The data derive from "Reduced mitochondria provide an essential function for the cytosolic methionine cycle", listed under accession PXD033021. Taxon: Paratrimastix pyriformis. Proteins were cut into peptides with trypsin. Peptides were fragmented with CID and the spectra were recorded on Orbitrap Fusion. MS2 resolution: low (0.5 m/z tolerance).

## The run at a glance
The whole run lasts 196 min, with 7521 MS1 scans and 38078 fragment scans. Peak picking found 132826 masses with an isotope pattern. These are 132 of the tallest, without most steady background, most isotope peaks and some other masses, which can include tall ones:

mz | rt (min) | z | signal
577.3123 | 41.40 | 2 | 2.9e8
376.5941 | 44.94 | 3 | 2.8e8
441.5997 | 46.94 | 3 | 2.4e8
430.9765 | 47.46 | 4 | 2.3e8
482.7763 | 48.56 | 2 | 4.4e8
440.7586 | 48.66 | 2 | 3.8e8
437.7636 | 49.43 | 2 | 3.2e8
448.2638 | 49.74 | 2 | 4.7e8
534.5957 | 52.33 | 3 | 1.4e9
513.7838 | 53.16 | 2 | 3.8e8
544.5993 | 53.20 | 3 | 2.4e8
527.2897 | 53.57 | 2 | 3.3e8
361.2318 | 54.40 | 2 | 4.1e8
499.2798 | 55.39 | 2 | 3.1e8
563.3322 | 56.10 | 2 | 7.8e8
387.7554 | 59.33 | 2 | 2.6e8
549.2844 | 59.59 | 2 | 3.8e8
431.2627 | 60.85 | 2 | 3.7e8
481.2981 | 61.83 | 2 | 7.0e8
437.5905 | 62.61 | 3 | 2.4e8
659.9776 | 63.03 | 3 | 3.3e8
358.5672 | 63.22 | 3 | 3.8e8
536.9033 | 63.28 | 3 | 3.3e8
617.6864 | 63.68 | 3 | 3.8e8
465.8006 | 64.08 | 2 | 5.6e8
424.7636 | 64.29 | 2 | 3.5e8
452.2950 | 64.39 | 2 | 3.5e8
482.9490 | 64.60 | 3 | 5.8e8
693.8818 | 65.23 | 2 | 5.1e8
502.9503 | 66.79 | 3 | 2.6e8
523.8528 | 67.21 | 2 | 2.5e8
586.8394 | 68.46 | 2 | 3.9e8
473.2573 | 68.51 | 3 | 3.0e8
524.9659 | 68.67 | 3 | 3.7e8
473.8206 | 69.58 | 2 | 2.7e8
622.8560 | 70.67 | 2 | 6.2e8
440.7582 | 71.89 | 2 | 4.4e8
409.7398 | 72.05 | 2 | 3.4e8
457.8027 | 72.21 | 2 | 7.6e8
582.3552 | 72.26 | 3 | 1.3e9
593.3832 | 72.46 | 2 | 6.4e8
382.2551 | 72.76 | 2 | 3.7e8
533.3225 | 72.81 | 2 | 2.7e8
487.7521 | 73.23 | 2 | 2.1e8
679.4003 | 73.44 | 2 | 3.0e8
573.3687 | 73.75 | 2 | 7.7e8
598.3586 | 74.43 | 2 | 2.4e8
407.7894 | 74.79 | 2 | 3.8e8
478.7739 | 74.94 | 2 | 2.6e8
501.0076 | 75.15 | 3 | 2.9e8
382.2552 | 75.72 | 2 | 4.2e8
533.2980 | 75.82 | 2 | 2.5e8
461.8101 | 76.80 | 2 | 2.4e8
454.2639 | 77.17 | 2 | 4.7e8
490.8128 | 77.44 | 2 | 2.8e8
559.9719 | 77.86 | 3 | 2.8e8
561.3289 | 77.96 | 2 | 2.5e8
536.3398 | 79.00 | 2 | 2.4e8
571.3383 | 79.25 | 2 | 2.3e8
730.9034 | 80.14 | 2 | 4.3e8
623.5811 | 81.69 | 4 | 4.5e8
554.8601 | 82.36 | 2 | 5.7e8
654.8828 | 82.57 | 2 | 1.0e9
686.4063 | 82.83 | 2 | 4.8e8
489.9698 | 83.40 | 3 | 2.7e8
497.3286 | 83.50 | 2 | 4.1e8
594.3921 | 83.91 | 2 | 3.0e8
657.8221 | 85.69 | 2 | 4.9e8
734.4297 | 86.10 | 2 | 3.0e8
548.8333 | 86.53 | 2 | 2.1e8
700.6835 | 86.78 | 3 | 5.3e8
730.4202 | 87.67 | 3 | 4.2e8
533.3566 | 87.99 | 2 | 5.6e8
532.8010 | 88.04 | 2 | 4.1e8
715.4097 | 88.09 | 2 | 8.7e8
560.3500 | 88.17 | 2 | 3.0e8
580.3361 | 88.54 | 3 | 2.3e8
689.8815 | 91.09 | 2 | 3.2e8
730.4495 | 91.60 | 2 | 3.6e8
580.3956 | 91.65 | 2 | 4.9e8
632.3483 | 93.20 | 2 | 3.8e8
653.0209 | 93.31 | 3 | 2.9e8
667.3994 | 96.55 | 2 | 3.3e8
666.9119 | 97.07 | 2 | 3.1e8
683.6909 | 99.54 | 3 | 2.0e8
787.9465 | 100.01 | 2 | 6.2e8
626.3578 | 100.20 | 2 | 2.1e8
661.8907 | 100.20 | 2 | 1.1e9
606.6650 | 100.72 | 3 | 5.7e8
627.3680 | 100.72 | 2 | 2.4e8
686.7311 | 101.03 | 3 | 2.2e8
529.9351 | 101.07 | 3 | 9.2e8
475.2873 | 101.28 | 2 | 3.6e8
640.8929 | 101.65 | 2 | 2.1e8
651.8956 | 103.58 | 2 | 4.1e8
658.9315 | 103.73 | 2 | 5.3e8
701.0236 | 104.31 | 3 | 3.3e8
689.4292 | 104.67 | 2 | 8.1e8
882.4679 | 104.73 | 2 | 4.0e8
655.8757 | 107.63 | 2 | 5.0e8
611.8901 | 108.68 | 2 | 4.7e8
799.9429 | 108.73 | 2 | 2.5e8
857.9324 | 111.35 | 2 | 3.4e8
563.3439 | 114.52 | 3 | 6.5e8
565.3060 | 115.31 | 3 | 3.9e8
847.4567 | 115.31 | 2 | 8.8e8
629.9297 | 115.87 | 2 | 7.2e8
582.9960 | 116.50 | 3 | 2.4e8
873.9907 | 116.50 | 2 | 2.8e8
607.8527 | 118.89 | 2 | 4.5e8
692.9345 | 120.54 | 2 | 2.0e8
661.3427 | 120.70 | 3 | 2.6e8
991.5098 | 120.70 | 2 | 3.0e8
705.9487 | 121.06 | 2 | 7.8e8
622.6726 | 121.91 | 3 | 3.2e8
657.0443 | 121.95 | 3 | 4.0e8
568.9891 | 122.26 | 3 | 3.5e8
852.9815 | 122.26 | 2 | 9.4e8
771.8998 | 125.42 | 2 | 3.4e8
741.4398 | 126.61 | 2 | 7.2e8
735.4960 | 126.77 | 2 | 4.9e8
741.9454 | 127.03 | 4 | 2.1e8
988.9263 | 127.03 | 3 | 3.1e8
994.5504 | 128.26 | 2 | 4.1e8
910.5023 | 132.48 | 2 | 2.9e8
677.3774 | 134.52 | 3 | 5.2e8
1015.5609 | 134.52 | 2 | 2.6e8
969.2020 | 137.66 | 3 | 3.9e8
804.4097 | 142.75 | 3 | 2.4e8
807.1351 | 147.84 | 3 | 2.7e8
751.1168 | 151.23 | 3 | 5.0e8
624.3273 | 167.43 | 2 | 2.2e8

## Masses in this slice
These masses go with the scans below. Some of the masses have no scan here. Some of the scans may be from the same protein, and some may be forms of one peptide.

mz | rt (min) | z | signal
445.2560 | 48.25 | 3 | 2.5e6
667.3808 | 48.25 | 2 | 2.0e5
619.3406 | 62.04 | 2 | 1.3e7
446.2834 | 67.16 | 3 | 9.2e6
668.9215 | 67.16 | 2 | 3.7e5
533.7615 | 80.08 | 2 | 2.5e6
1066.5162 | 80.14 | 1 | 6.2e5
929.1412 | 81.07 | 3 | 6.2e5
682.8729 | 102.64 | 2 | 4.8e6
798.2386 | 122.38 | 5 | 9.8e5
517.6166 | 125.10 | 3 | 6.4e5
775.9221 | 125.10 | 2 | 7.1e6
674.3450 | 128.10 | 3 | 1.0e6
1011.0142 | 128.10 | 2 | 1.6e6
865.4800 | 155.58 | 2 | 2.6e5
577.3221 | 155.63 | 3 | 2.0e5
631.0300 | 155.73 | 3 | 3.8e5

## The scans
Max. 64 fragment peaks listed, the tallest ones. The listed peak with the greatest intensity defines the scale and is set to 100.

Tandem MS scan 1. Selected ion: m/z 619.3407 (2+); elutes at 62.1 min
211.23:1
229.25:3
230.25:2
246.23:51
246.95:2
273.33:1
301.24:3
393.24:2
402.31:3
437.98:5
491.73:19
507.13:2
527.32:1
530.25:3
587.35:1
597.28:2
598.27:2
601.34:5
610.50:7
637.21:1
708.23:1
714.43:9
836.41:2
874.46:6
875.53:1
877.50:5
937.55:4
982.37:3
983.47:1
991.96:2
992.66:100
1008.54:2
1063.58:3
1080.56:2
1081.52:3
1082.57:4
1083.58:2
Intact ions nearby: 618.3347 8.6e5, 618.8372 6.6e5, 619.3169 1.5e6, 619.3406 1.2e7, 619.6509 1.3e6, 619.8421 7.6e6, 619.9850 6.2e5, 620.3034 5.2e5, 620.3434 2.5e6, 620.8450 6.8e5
Peaks accounted for: 246.23 = y2; 836.41 = y7; 937.55 = y8; 301.24 = b1; 402.31 = b2; 530.25 = b3; 601.34 = b4; 714.43 = b5; 877.50 = b6; 992.66 = b7; 1063.58 = b8; 229.25 = y2-NH3; 610.50 = parent-H2O 2+
Assignment: [TMT6plex]-ATQALYDAR (99%)
From: cysteine desulfurase (PAPYR_904, A0ABQ8UT33)

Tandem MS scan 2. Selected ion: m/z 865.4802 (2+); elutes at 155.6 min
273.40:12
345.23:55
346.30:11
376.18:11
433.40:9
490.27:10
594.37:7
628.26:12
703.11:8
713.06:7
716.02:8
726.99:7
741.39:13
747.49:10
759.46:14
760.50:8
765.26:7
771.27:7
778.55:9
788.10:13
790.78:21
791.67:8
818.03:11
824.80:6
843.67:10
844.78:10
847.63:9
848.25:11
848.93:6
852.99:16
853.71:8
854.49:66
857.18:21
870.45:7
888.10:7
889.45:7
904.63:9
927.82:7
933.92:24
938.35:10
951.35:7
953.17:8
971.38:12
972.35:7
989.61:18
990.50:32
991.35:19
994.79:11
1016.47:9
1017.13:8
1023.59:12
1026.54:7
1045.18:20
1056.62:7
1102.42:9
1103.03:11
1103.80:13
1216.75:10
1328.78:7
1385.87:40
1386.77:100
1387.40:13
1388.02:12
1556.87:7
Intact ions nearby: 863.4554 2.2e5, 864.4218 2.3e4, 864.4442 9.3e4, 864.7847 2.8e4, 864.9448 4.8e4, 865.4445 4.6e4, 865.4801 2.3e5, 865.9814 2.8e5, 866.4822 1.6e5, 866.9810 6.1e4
Peaks accounted for: 759.46 = y6; 989.61 = y8; 1385.87 = y11; 345.23 = b1; 741.39 = b4; 971.38 = b6; 1328.78 = b9; 870.45 = y7-H2O; 628.26 = b3 or y5; 1102.42 = b7 or y9; 760.50 = y6 M+1; 972.35 = b6 M+1
Assignment: [TMT6plex]-DPWLTEMLLQVR (95%)
From: Uncharacterized protein (PAPYR_8901, A0ABQ8U9L5)

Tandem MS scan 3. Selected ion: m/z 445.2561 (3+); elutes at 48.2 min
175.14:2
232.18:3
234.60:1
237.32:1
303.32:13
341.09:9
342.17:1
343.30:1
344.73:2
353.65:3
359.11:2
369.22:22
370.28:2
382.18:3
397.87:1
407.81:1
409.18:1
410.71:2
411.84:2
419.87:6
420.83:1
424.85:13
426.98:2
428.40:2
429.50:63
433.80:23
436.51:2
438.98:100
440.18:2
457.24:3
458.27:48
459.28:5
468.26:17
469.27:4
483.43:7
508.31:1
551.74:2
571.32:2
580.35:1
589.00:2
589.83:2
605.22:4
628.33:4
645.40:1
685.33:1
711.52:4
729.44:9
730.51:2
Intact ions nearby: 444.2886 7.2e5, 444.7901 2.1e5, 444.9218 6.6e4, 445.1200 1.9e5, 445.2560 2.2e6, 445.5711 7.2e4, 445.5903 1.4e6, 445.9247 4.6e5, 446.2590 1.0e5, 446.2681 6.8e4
Peaks accounted for: 232.18 = y2; 369.22 = y3; 468.26 = y4; 605.22 = y5; 303.32 = y5 2+; 353.65 = y6 2+; 382.18 = y7 2+; 438.98 = y8 2+; 458.27 = b2; 628.33 = b4; 729.44 = b5; 433.80 = b6 2+; 483.43 = b7 2+; 344.73 = y6-H2O 2+; 424.85 = b6-H2O 2+; 370.28 = y3 M+1; 459.28 = b2 M+1; 469.27 = y4 M+1; 730.51 = b5 M+1
Assignment: [TMT6plex]-IDIGTHVHGR (99%)
From: Methionine aminopeptidase 2 (PAPYR_4890, A0ABQ8UIP8)

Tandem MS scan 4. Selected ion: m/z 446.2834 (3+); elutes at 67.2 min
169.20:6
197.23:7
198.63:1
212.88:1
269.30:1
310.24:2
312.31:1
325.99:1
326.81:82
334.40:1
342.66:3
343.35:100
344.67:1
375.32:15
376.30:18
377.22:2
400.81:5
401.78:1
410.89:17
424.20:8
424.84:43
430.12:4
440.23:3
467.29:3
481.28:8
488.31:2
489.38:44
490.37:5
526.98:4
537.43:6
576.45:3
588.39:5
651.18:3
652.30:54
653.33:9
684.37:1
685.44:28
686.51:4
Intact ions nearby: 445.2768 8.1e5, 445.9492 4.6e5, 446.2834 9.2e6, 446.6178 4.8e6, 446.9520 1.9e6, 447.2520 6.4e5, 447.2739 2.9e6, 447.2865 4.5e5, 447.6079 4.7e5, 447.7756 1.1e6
Peaks accounted for: 376.30 = y1; 489.38 = y2; 588.39 = y3; 685.44 = y4; 343.35 = y4 2+; 400.81 = y5 2+; 424.20 = b2; 537.43 = b3; 652.30 = b4; 326.81 = b4 2+; 375.32 = b5 2+; 424.84 = b6 2+; 481.28 = b7 2+; 377.22 = y1 M+1; 490.37 = y2 M+1; 653.33 = b4 M+1; 686.51 = y4 M+1
Assignment: [TMT6plex]-GHLDPVIK[TMT6plex] (99%)
From: cysteine desulfurase (PAPYR_904, A0ABQ8UT33)

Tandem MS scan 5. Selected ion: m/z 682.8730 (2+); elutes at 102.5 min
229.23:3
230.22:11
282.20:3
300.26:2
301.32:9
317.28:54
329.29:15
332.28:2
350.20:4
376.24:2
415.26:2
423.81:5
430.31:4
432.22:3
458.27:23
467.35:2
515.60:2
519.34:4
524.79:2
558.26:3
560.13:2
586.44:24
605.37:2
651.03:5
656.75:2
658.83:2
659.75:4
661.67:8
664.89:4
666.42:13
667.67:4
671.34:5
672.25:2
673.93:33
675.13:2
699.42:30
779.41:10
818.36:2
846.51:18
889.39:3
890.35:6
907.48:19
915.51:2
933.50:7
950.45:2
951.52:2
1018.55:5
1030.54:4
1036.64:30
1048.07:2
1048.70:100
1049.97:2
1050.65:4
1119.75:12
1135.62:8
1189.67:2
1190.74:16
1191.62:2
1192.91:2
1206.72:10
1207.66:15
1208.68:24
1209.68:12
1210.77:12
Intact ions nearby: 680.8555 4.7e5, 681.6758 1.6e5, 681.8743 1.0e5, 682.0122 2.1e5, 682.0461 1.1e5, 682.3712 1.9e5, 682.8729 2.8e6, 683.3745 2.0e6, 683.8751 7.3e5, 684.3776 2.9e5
Peaks accounted for: 317.28 = y3; 432.22 = y4; 519.34 = y5; 666.42 = y6; 779.41 = y7; 907.48 = y8; 1036.64 = y9; 329.29 = b1; 458.27 = b2; 586.44 = b3; 699.42 = b4; 846.51 = b5; 933.50 = b6; 1048.70 = b7; 1119.75 = b8; 1190.74 = b9; 229.23 = y2-NH3; 415.26 = y4-NH3; 889.39 = y8-H2O; 1018.55 = y9-H2O; 1030.54 = b7-H2O; 301.32 = a1; 430.31 = a2; 558.26 = a3; 673.93 = parent-H2O 2+; 1191.62 = b9 M+1
Assignment: [TMT6plex]-VEQLFSDAAR (99%)
From: Uncharacterized protein (PAPYR_8901, A0ABQ8U9L5)

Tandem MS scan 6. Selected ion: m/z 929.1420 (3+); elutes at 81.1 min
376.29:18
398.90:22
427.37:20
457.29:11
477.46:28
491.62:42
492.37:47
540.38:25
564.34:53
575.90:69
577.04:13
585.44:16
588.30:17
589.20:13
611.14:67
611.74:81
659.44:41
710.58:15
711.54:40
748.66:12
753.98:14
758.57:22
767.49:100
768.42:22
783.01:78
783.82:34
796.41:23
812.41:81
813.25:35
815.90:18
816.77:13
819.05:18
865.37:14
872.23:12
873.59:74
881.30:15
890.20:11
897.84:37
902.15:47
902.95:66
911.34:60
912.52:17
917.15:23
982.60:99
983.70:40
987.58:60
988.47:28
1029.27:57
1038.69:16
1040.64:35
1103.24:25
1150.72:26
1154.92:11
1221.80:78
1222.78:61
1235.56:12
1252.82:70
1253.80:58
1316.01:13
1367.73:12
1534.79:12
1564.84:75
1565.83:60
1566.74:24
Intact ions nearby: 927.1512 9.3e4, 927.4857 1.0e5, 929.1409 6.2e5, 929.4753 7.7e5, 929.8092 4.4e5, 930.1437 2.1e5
Peaks accounted for: 376.29 = y1; 477.46 = y2; 564.34 = y3; 711.54 = y4; 812.41 = y5; 911.34 = y6; 1040.64 = y7; 1252.82 = y9; 1564.84 = y12; 783.01 = y12 2+; 902.95 = y15 2+; 588.30 = b4; 659.44 = b5; 796.41 = b6; 398.90 = b6 2+; 427.37 = b7 2+; 982.60 = b8; 540.38 = b9 2+; 1150.72 = b10; 575.90 = b10 2+; 1221.80 = b11; 611.74 = b11 2+; 710.58 = b13 2+; 767.49 = b14 2+; 815.90 = b15 2+; 873.59 = b16 2+; 987.58 = b18 2+; 758.57 = b14-H2O 2+; 1029.27 = b19-H2O 2+; 813.25 = y5 M+1; 912.52 = y6 M+1; 983.70 = b8 M+1; 1222.78 = b11 M+1; 1253.80 = y9 M+1; 1565.83 = y12 M+1
Assignment: [TMT6plex]-AASEAHGEPAAPTNPDEVTFSTK[TMT6plex] (99%)
From: cysteine desulfurase (PAPYR_904, A0ABQ8UT33)

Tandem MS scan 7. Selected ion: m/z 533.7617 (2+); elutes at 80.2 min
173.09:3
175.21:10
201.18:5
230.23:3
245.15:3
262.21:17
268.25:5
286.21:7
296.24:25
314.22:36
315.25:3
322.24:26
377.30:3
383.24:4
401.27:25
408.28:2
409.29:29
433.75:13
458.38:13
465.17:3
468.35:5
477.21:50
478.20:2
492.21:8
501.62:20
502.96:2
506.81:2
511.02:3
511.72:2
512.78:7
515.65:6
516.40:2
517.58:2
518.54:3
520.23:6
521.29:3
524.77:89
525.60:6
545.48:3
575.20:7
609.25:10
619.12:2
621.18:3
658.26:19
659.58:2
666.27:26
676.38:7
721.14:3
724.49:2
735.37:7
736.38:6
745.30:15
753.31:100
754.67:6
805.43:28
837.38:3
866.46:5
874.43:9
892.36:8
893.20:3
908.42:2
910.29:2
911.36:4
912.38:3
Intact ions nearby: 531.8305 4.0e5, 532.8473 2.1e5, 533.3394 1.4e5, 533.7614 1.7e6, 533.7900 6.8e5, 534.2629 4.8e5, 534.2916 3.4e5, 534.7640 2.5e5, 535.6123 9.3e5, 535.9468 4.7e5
Peaks accounted for: 175.21 = y1; 322.24 = y2; 409.29 = y3; 666.27 = y5; 753.31 = y6; 866.46 = y7; 433.75 = y7 2+; 477.21 = y8 2+; 201.18 = b2; 314.22 = b3; 401.27 = b4; 658.26 = b6; 745.30 = b7; 892.36 = b8; 520.23 = y4-H2O; 735.37 = y6-H2O; 296.24 = b3-H2O; 383.24 = b4-H2O; 874.43 = b8-H2O; 173.09 = a2; 286.21 = a3; 524.77 = parent-H2O 2+; 893.20 = b8 M+1
Assignment: [Acetyl]-ASISQESFR (99%)
From: cysteine desulfurase (PAPYR_904, A0ABQ8UT33)

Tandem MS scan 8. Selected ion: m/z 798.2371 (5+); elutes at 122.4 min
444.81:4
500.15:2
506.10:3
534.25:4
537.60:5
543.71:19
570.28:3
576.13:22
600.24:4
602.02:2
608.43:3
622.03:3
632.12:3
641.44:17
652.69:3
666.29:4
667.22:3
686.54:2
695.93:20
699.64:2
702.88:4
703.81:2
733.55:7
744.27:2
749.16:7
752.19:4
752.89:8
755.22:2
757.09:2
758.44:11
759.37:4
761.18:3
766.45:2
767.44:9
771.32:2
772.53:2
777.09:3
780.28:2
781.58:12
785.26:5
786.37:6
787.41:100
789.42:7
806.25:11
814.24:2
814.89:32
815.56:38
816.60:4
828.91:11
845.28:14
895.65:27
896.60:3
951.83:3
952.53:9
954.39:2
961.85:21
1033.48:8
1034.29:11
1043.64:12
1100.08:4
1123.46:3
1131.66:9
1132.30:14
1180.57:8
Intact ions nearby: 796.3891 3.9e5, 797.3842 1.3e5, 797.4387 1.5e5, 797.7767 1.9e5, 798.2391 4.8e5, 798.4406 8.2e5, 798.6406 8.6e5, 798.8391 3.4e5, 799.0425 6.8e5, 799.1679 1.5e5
Peaks accounted for: 600.24 = y5; 785.26 = y7; 845.28 = y15 2+; 1033.48 = y18 2+; 1131.66 = y20 2+; 787.41 = y21 3+; 758.44 = b7 2+; 814.89 = b8 2+; 961.85 = b11 2+; 828.91 = b16 3+; 767.44 = b14 3+ or y7-H2O; 895.65 = y16 2+ or b18 3+
Assignment: [TMT6plex]-K[TMT6plex]K[TMT6plex]EEEPSLPPVYITNAVTEIYLGQGAHC[Carbamidomethyl]R (99%)
From: cysteine desulfurase (PAPYR_904, A0ABQ8UT33)

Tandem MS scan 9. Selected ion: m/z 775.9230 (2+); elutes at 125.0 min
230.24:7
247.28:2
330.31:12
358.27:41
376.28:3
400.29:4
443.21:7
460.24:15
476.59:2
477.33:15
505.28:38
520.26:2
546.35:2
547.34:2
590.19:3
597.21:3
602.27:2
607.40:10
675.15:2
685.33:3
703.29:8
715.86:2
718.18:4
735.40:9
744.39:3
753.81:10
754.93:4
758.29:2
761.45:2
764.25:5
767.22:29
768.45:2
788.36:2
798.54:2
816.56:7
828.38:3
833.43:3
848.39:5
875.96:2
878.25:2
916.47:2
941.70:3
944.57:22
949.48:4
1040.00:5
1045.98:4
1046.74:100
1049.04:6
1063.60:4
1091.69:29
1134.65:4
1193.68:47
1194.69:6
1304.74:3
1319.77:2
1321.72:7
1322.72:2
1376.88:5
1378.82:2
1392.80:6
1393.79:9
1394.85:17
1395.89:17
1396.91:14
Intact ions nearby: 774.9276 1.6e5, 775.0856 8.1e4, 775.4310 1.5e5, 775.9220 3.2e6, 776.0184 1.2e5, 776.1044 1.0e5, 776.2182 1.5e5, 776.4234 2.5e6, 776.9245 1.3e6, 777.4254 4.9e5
Peaks accounted for: 460.24 = y4; 607.40 = y5; 735.40 = y6; 848.39 = y7; 949.48 = y8; 1046.74 = y9; 1193.68 = y10; 358.27 = b1; 505.28 = b2; 703.29 = b4; 816.56 = b5; 944.57 = b6; 1091.69 = b7; 1319.77 = b9; 1376.88 = b10; 443.21 = y4-NH3; 685.33 = b4-H2O; 798.54 = b5-H2O; 330.31 = a1; 477.33 = a2; 1063.60 = a7; 767.22 = parent-H2O 2+; 1194.69 = y10 M+1
Assignment: [TMT6plex]-QFPTLQFPMGR (99%)
From: Methionine aminopeptidase 2 (PAPYR_4890, A0ABQ8UIP8)

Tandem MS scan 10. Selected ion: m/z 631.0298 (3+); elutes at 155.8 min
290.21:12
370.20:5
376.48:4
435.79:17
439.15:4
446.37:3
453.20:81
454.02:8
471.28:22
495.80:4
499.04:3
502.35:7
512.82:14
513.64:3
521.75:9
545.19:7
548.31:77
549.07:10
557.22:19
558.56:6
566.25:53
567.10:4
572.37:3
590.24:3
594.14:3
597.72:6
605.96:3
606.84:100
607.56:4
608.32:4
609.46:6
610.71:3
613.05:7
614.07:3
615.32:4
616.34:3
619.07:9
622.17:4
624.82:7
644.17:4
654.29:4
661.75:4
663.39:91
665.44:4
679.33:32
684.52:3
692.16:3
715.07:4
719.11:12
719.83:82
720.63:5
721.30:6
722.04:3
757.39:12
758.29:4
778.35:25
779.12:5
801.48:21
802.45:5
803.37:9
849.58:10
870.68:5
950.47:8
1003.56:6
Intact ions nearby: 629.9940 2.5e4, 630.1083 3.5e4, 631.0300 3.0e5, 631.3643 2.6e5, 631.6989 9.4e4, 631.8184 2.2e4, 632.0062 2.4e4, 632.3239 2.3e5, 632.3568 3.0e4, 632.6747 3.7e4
Peaks accounted for: 290.21 = y2; 453.20 = y3; 566.25 = y4; 679.33 = y5; 778.35 = y6; 849.58 = y7; 950.47 = y8; 757.39 = b5; 435.79 = b6 2+; 471.28 = b7 2+; 521.75 = b8 2+; 557.22 = b9 2+; 606.84 = b10 2+; 663.39 = b11 2+; 719.83 = b12 2+; 801.48 = b13 2+; 1003.56 = y9-H2O; 512.82 = b8-H2O 2+; 548.31 = b9-H2O 2+; 454.02 = y3 M+1; 567.10 = y4 M+1; 758.29 = b5 M+1
Assignment: [TMT6plex]-TDPTILATAVLLYDR (99%)
From: Uncharacterized protein (PAPYR_8901, A0ABQ8U9L5)

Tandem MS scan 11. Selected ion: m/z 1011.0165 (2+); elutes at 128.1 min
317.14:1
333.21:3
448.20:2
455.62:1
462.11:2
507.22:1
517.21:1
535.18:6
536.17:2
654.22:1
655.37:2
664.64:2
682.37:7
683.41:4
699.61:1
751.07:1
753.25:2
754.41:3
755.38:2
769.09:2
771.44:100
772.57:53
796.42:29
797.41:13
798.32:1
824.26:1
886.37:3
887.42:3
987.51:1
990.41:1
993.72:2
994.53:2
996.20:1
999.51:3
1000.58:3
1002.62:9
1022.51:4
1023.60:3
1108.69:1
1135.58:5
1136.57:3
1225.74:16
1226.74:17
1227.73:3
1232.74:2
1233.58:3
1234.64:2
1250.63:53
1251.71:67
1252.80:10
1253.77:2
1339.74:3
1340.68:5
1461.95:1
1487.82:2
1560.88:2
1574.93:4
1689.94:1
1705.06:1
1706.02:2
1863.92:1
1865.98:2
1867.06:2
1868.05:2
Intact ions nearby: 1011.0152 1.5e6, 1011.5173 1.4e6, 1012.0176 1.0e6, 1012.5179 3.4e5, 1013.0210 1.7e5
Peaks accounted for: 333.21 = y3; 462.11 = y4; 771.44 = y7; 886.37 = y8; 999.51 = y9; 1225.74 = y11; 1339.74 = y12; 535.18 = b3; 682.37 = b4; 796.42 = b5; 1022.51 = b7; 1135.58 = b8; 1250.63 = b9; 754.41 = y7-NH3; 1233.58 = b9-NH3; 536.17 = b3 M+1; 755.38 = y7-NH3 M+1; 772.57 = y7 M+1; 797.41 = b5 M+1; 1000.58 = y9 M+1; 1023.60 = b7 M+1; 1136.57 = b8 M+1; 1234.64 = b9-NH3 M+1
Assignment: [TMT6plex]-SMSFNPELDPLVEASR (99%)
From: Methionine aminopeptidase 2 (PAPYR_4890, A0ABQ8UIP8)

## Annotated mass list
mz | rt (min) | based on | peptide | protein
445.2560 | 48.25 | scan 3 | [TMT6plex]-IDIGTHVHGR | Methionine aminopeptidase 2 (A0ABQ8UIP8)
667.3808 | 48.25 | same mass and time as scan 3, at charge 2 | [TMT6plex]-IDIGTHVHGR | Methionine aminopeptidase 2 (A0ABQ8UIP8)
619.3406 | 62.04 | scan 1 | [TMT6plex]-ATQALYDAR | cysteine desulfurase (A0ABQ8UT33)
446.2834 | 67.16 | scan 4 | [TMT6plex]-GHLDPVIK[TMT6plex] | cysteine desulfurase (A0ABQ8UT33)
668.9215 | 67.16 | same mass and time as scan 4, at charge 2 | [TMT6plex]-GHLDPVIK[TMT6plex] | cysteine desulfurase (A0ABQ8UT33)
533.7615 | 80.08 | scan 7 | [Acetyl]-ASISQESFR | cysteine desulfurase (A0ABQ8UT33)
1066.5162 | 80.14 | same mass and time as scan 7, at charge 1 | [Acetyl]-ASISQESFR | cysteine desulfurase (A0ABQ8UT33)
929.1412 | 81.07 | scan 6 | [TMT6plex]-AASEAHGEPAAPTNPDEVTFSTK[TMT6plex] | cysteine desulfurase (A0ABQ8UT33)
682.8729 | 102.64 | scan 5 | [TMT6plex]-VEQLFSDAAR | Uncharacterized protein (A0ABQ8U9L5)
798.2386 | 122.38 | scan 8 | [TMT6plex]-K[TMT6plex]K[TMT6plex]EEEPSLPPVYITNAVTEIYLGQGAHC[Carbamidomethyl]R | cysteine desulfurase (A0ABQ8UT33)
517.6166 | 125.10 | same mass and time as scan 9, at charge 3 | [TMT6plex]-QFPTLQFPMGR | Methionine aminopeptidase 2 (A0ABQ8UIP8)
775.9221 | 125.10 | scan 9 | [TMT6plex]-QFPTLQFPMGR | Methionine aminopeptidase 2 (A0ABQ8UIP8)
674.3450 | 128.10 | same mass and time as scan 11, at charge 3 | [TMT6plex]-SMSFNPELDPLVEASR | Methionine aminopeptidase 2 (A0ABQ8UIP8)
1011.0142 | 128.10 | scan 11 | [TMT6plex]-SMSFNPELDPLVEASR | Methionine aminopeptidase 2 (A0ABQ8UIP8)
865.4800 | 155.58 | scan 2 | [TMT6plex]-DPWLTEMLLQVR | Uncharacterized protein (A0ABQ8U9L5)
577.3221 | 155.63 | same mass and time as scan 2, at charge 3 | [TMT6plex]-DPWLTEMLLQVR | Uncharacterized protein (A0ABQ8U9L5)
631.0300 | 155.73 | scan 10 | [TMT6plex]-TDPTILATAVLLYDR | Uncharacterized protein (A0ABQ8U9L5)

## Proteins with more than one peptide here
- Scans 1, 4, 6, 7 and 8: 5 peptides of cysteine desulfurase (PAPYR_904, A0ABQ8UT33). These scans cover residues 2-10, 265-293, 659-667, 1141-1148 and 1218-1240 of its 1246 residues.
- Scans 2, 5 and 10: 3 peptides of Uncharacterized protein (PAPYR_8901, A0ABQ8U9L5). These scans cover residues 416-425, 615-629 and 635-646 of its 660 residues.
- Scans 3, 9 and 11: 3 peptides of Methionine aminopeptidase 2 (PAPYR_4890, A0ABQ8UIP8). These scans cover residues 121-131, 246-255 and 262-277 of its 476 residues.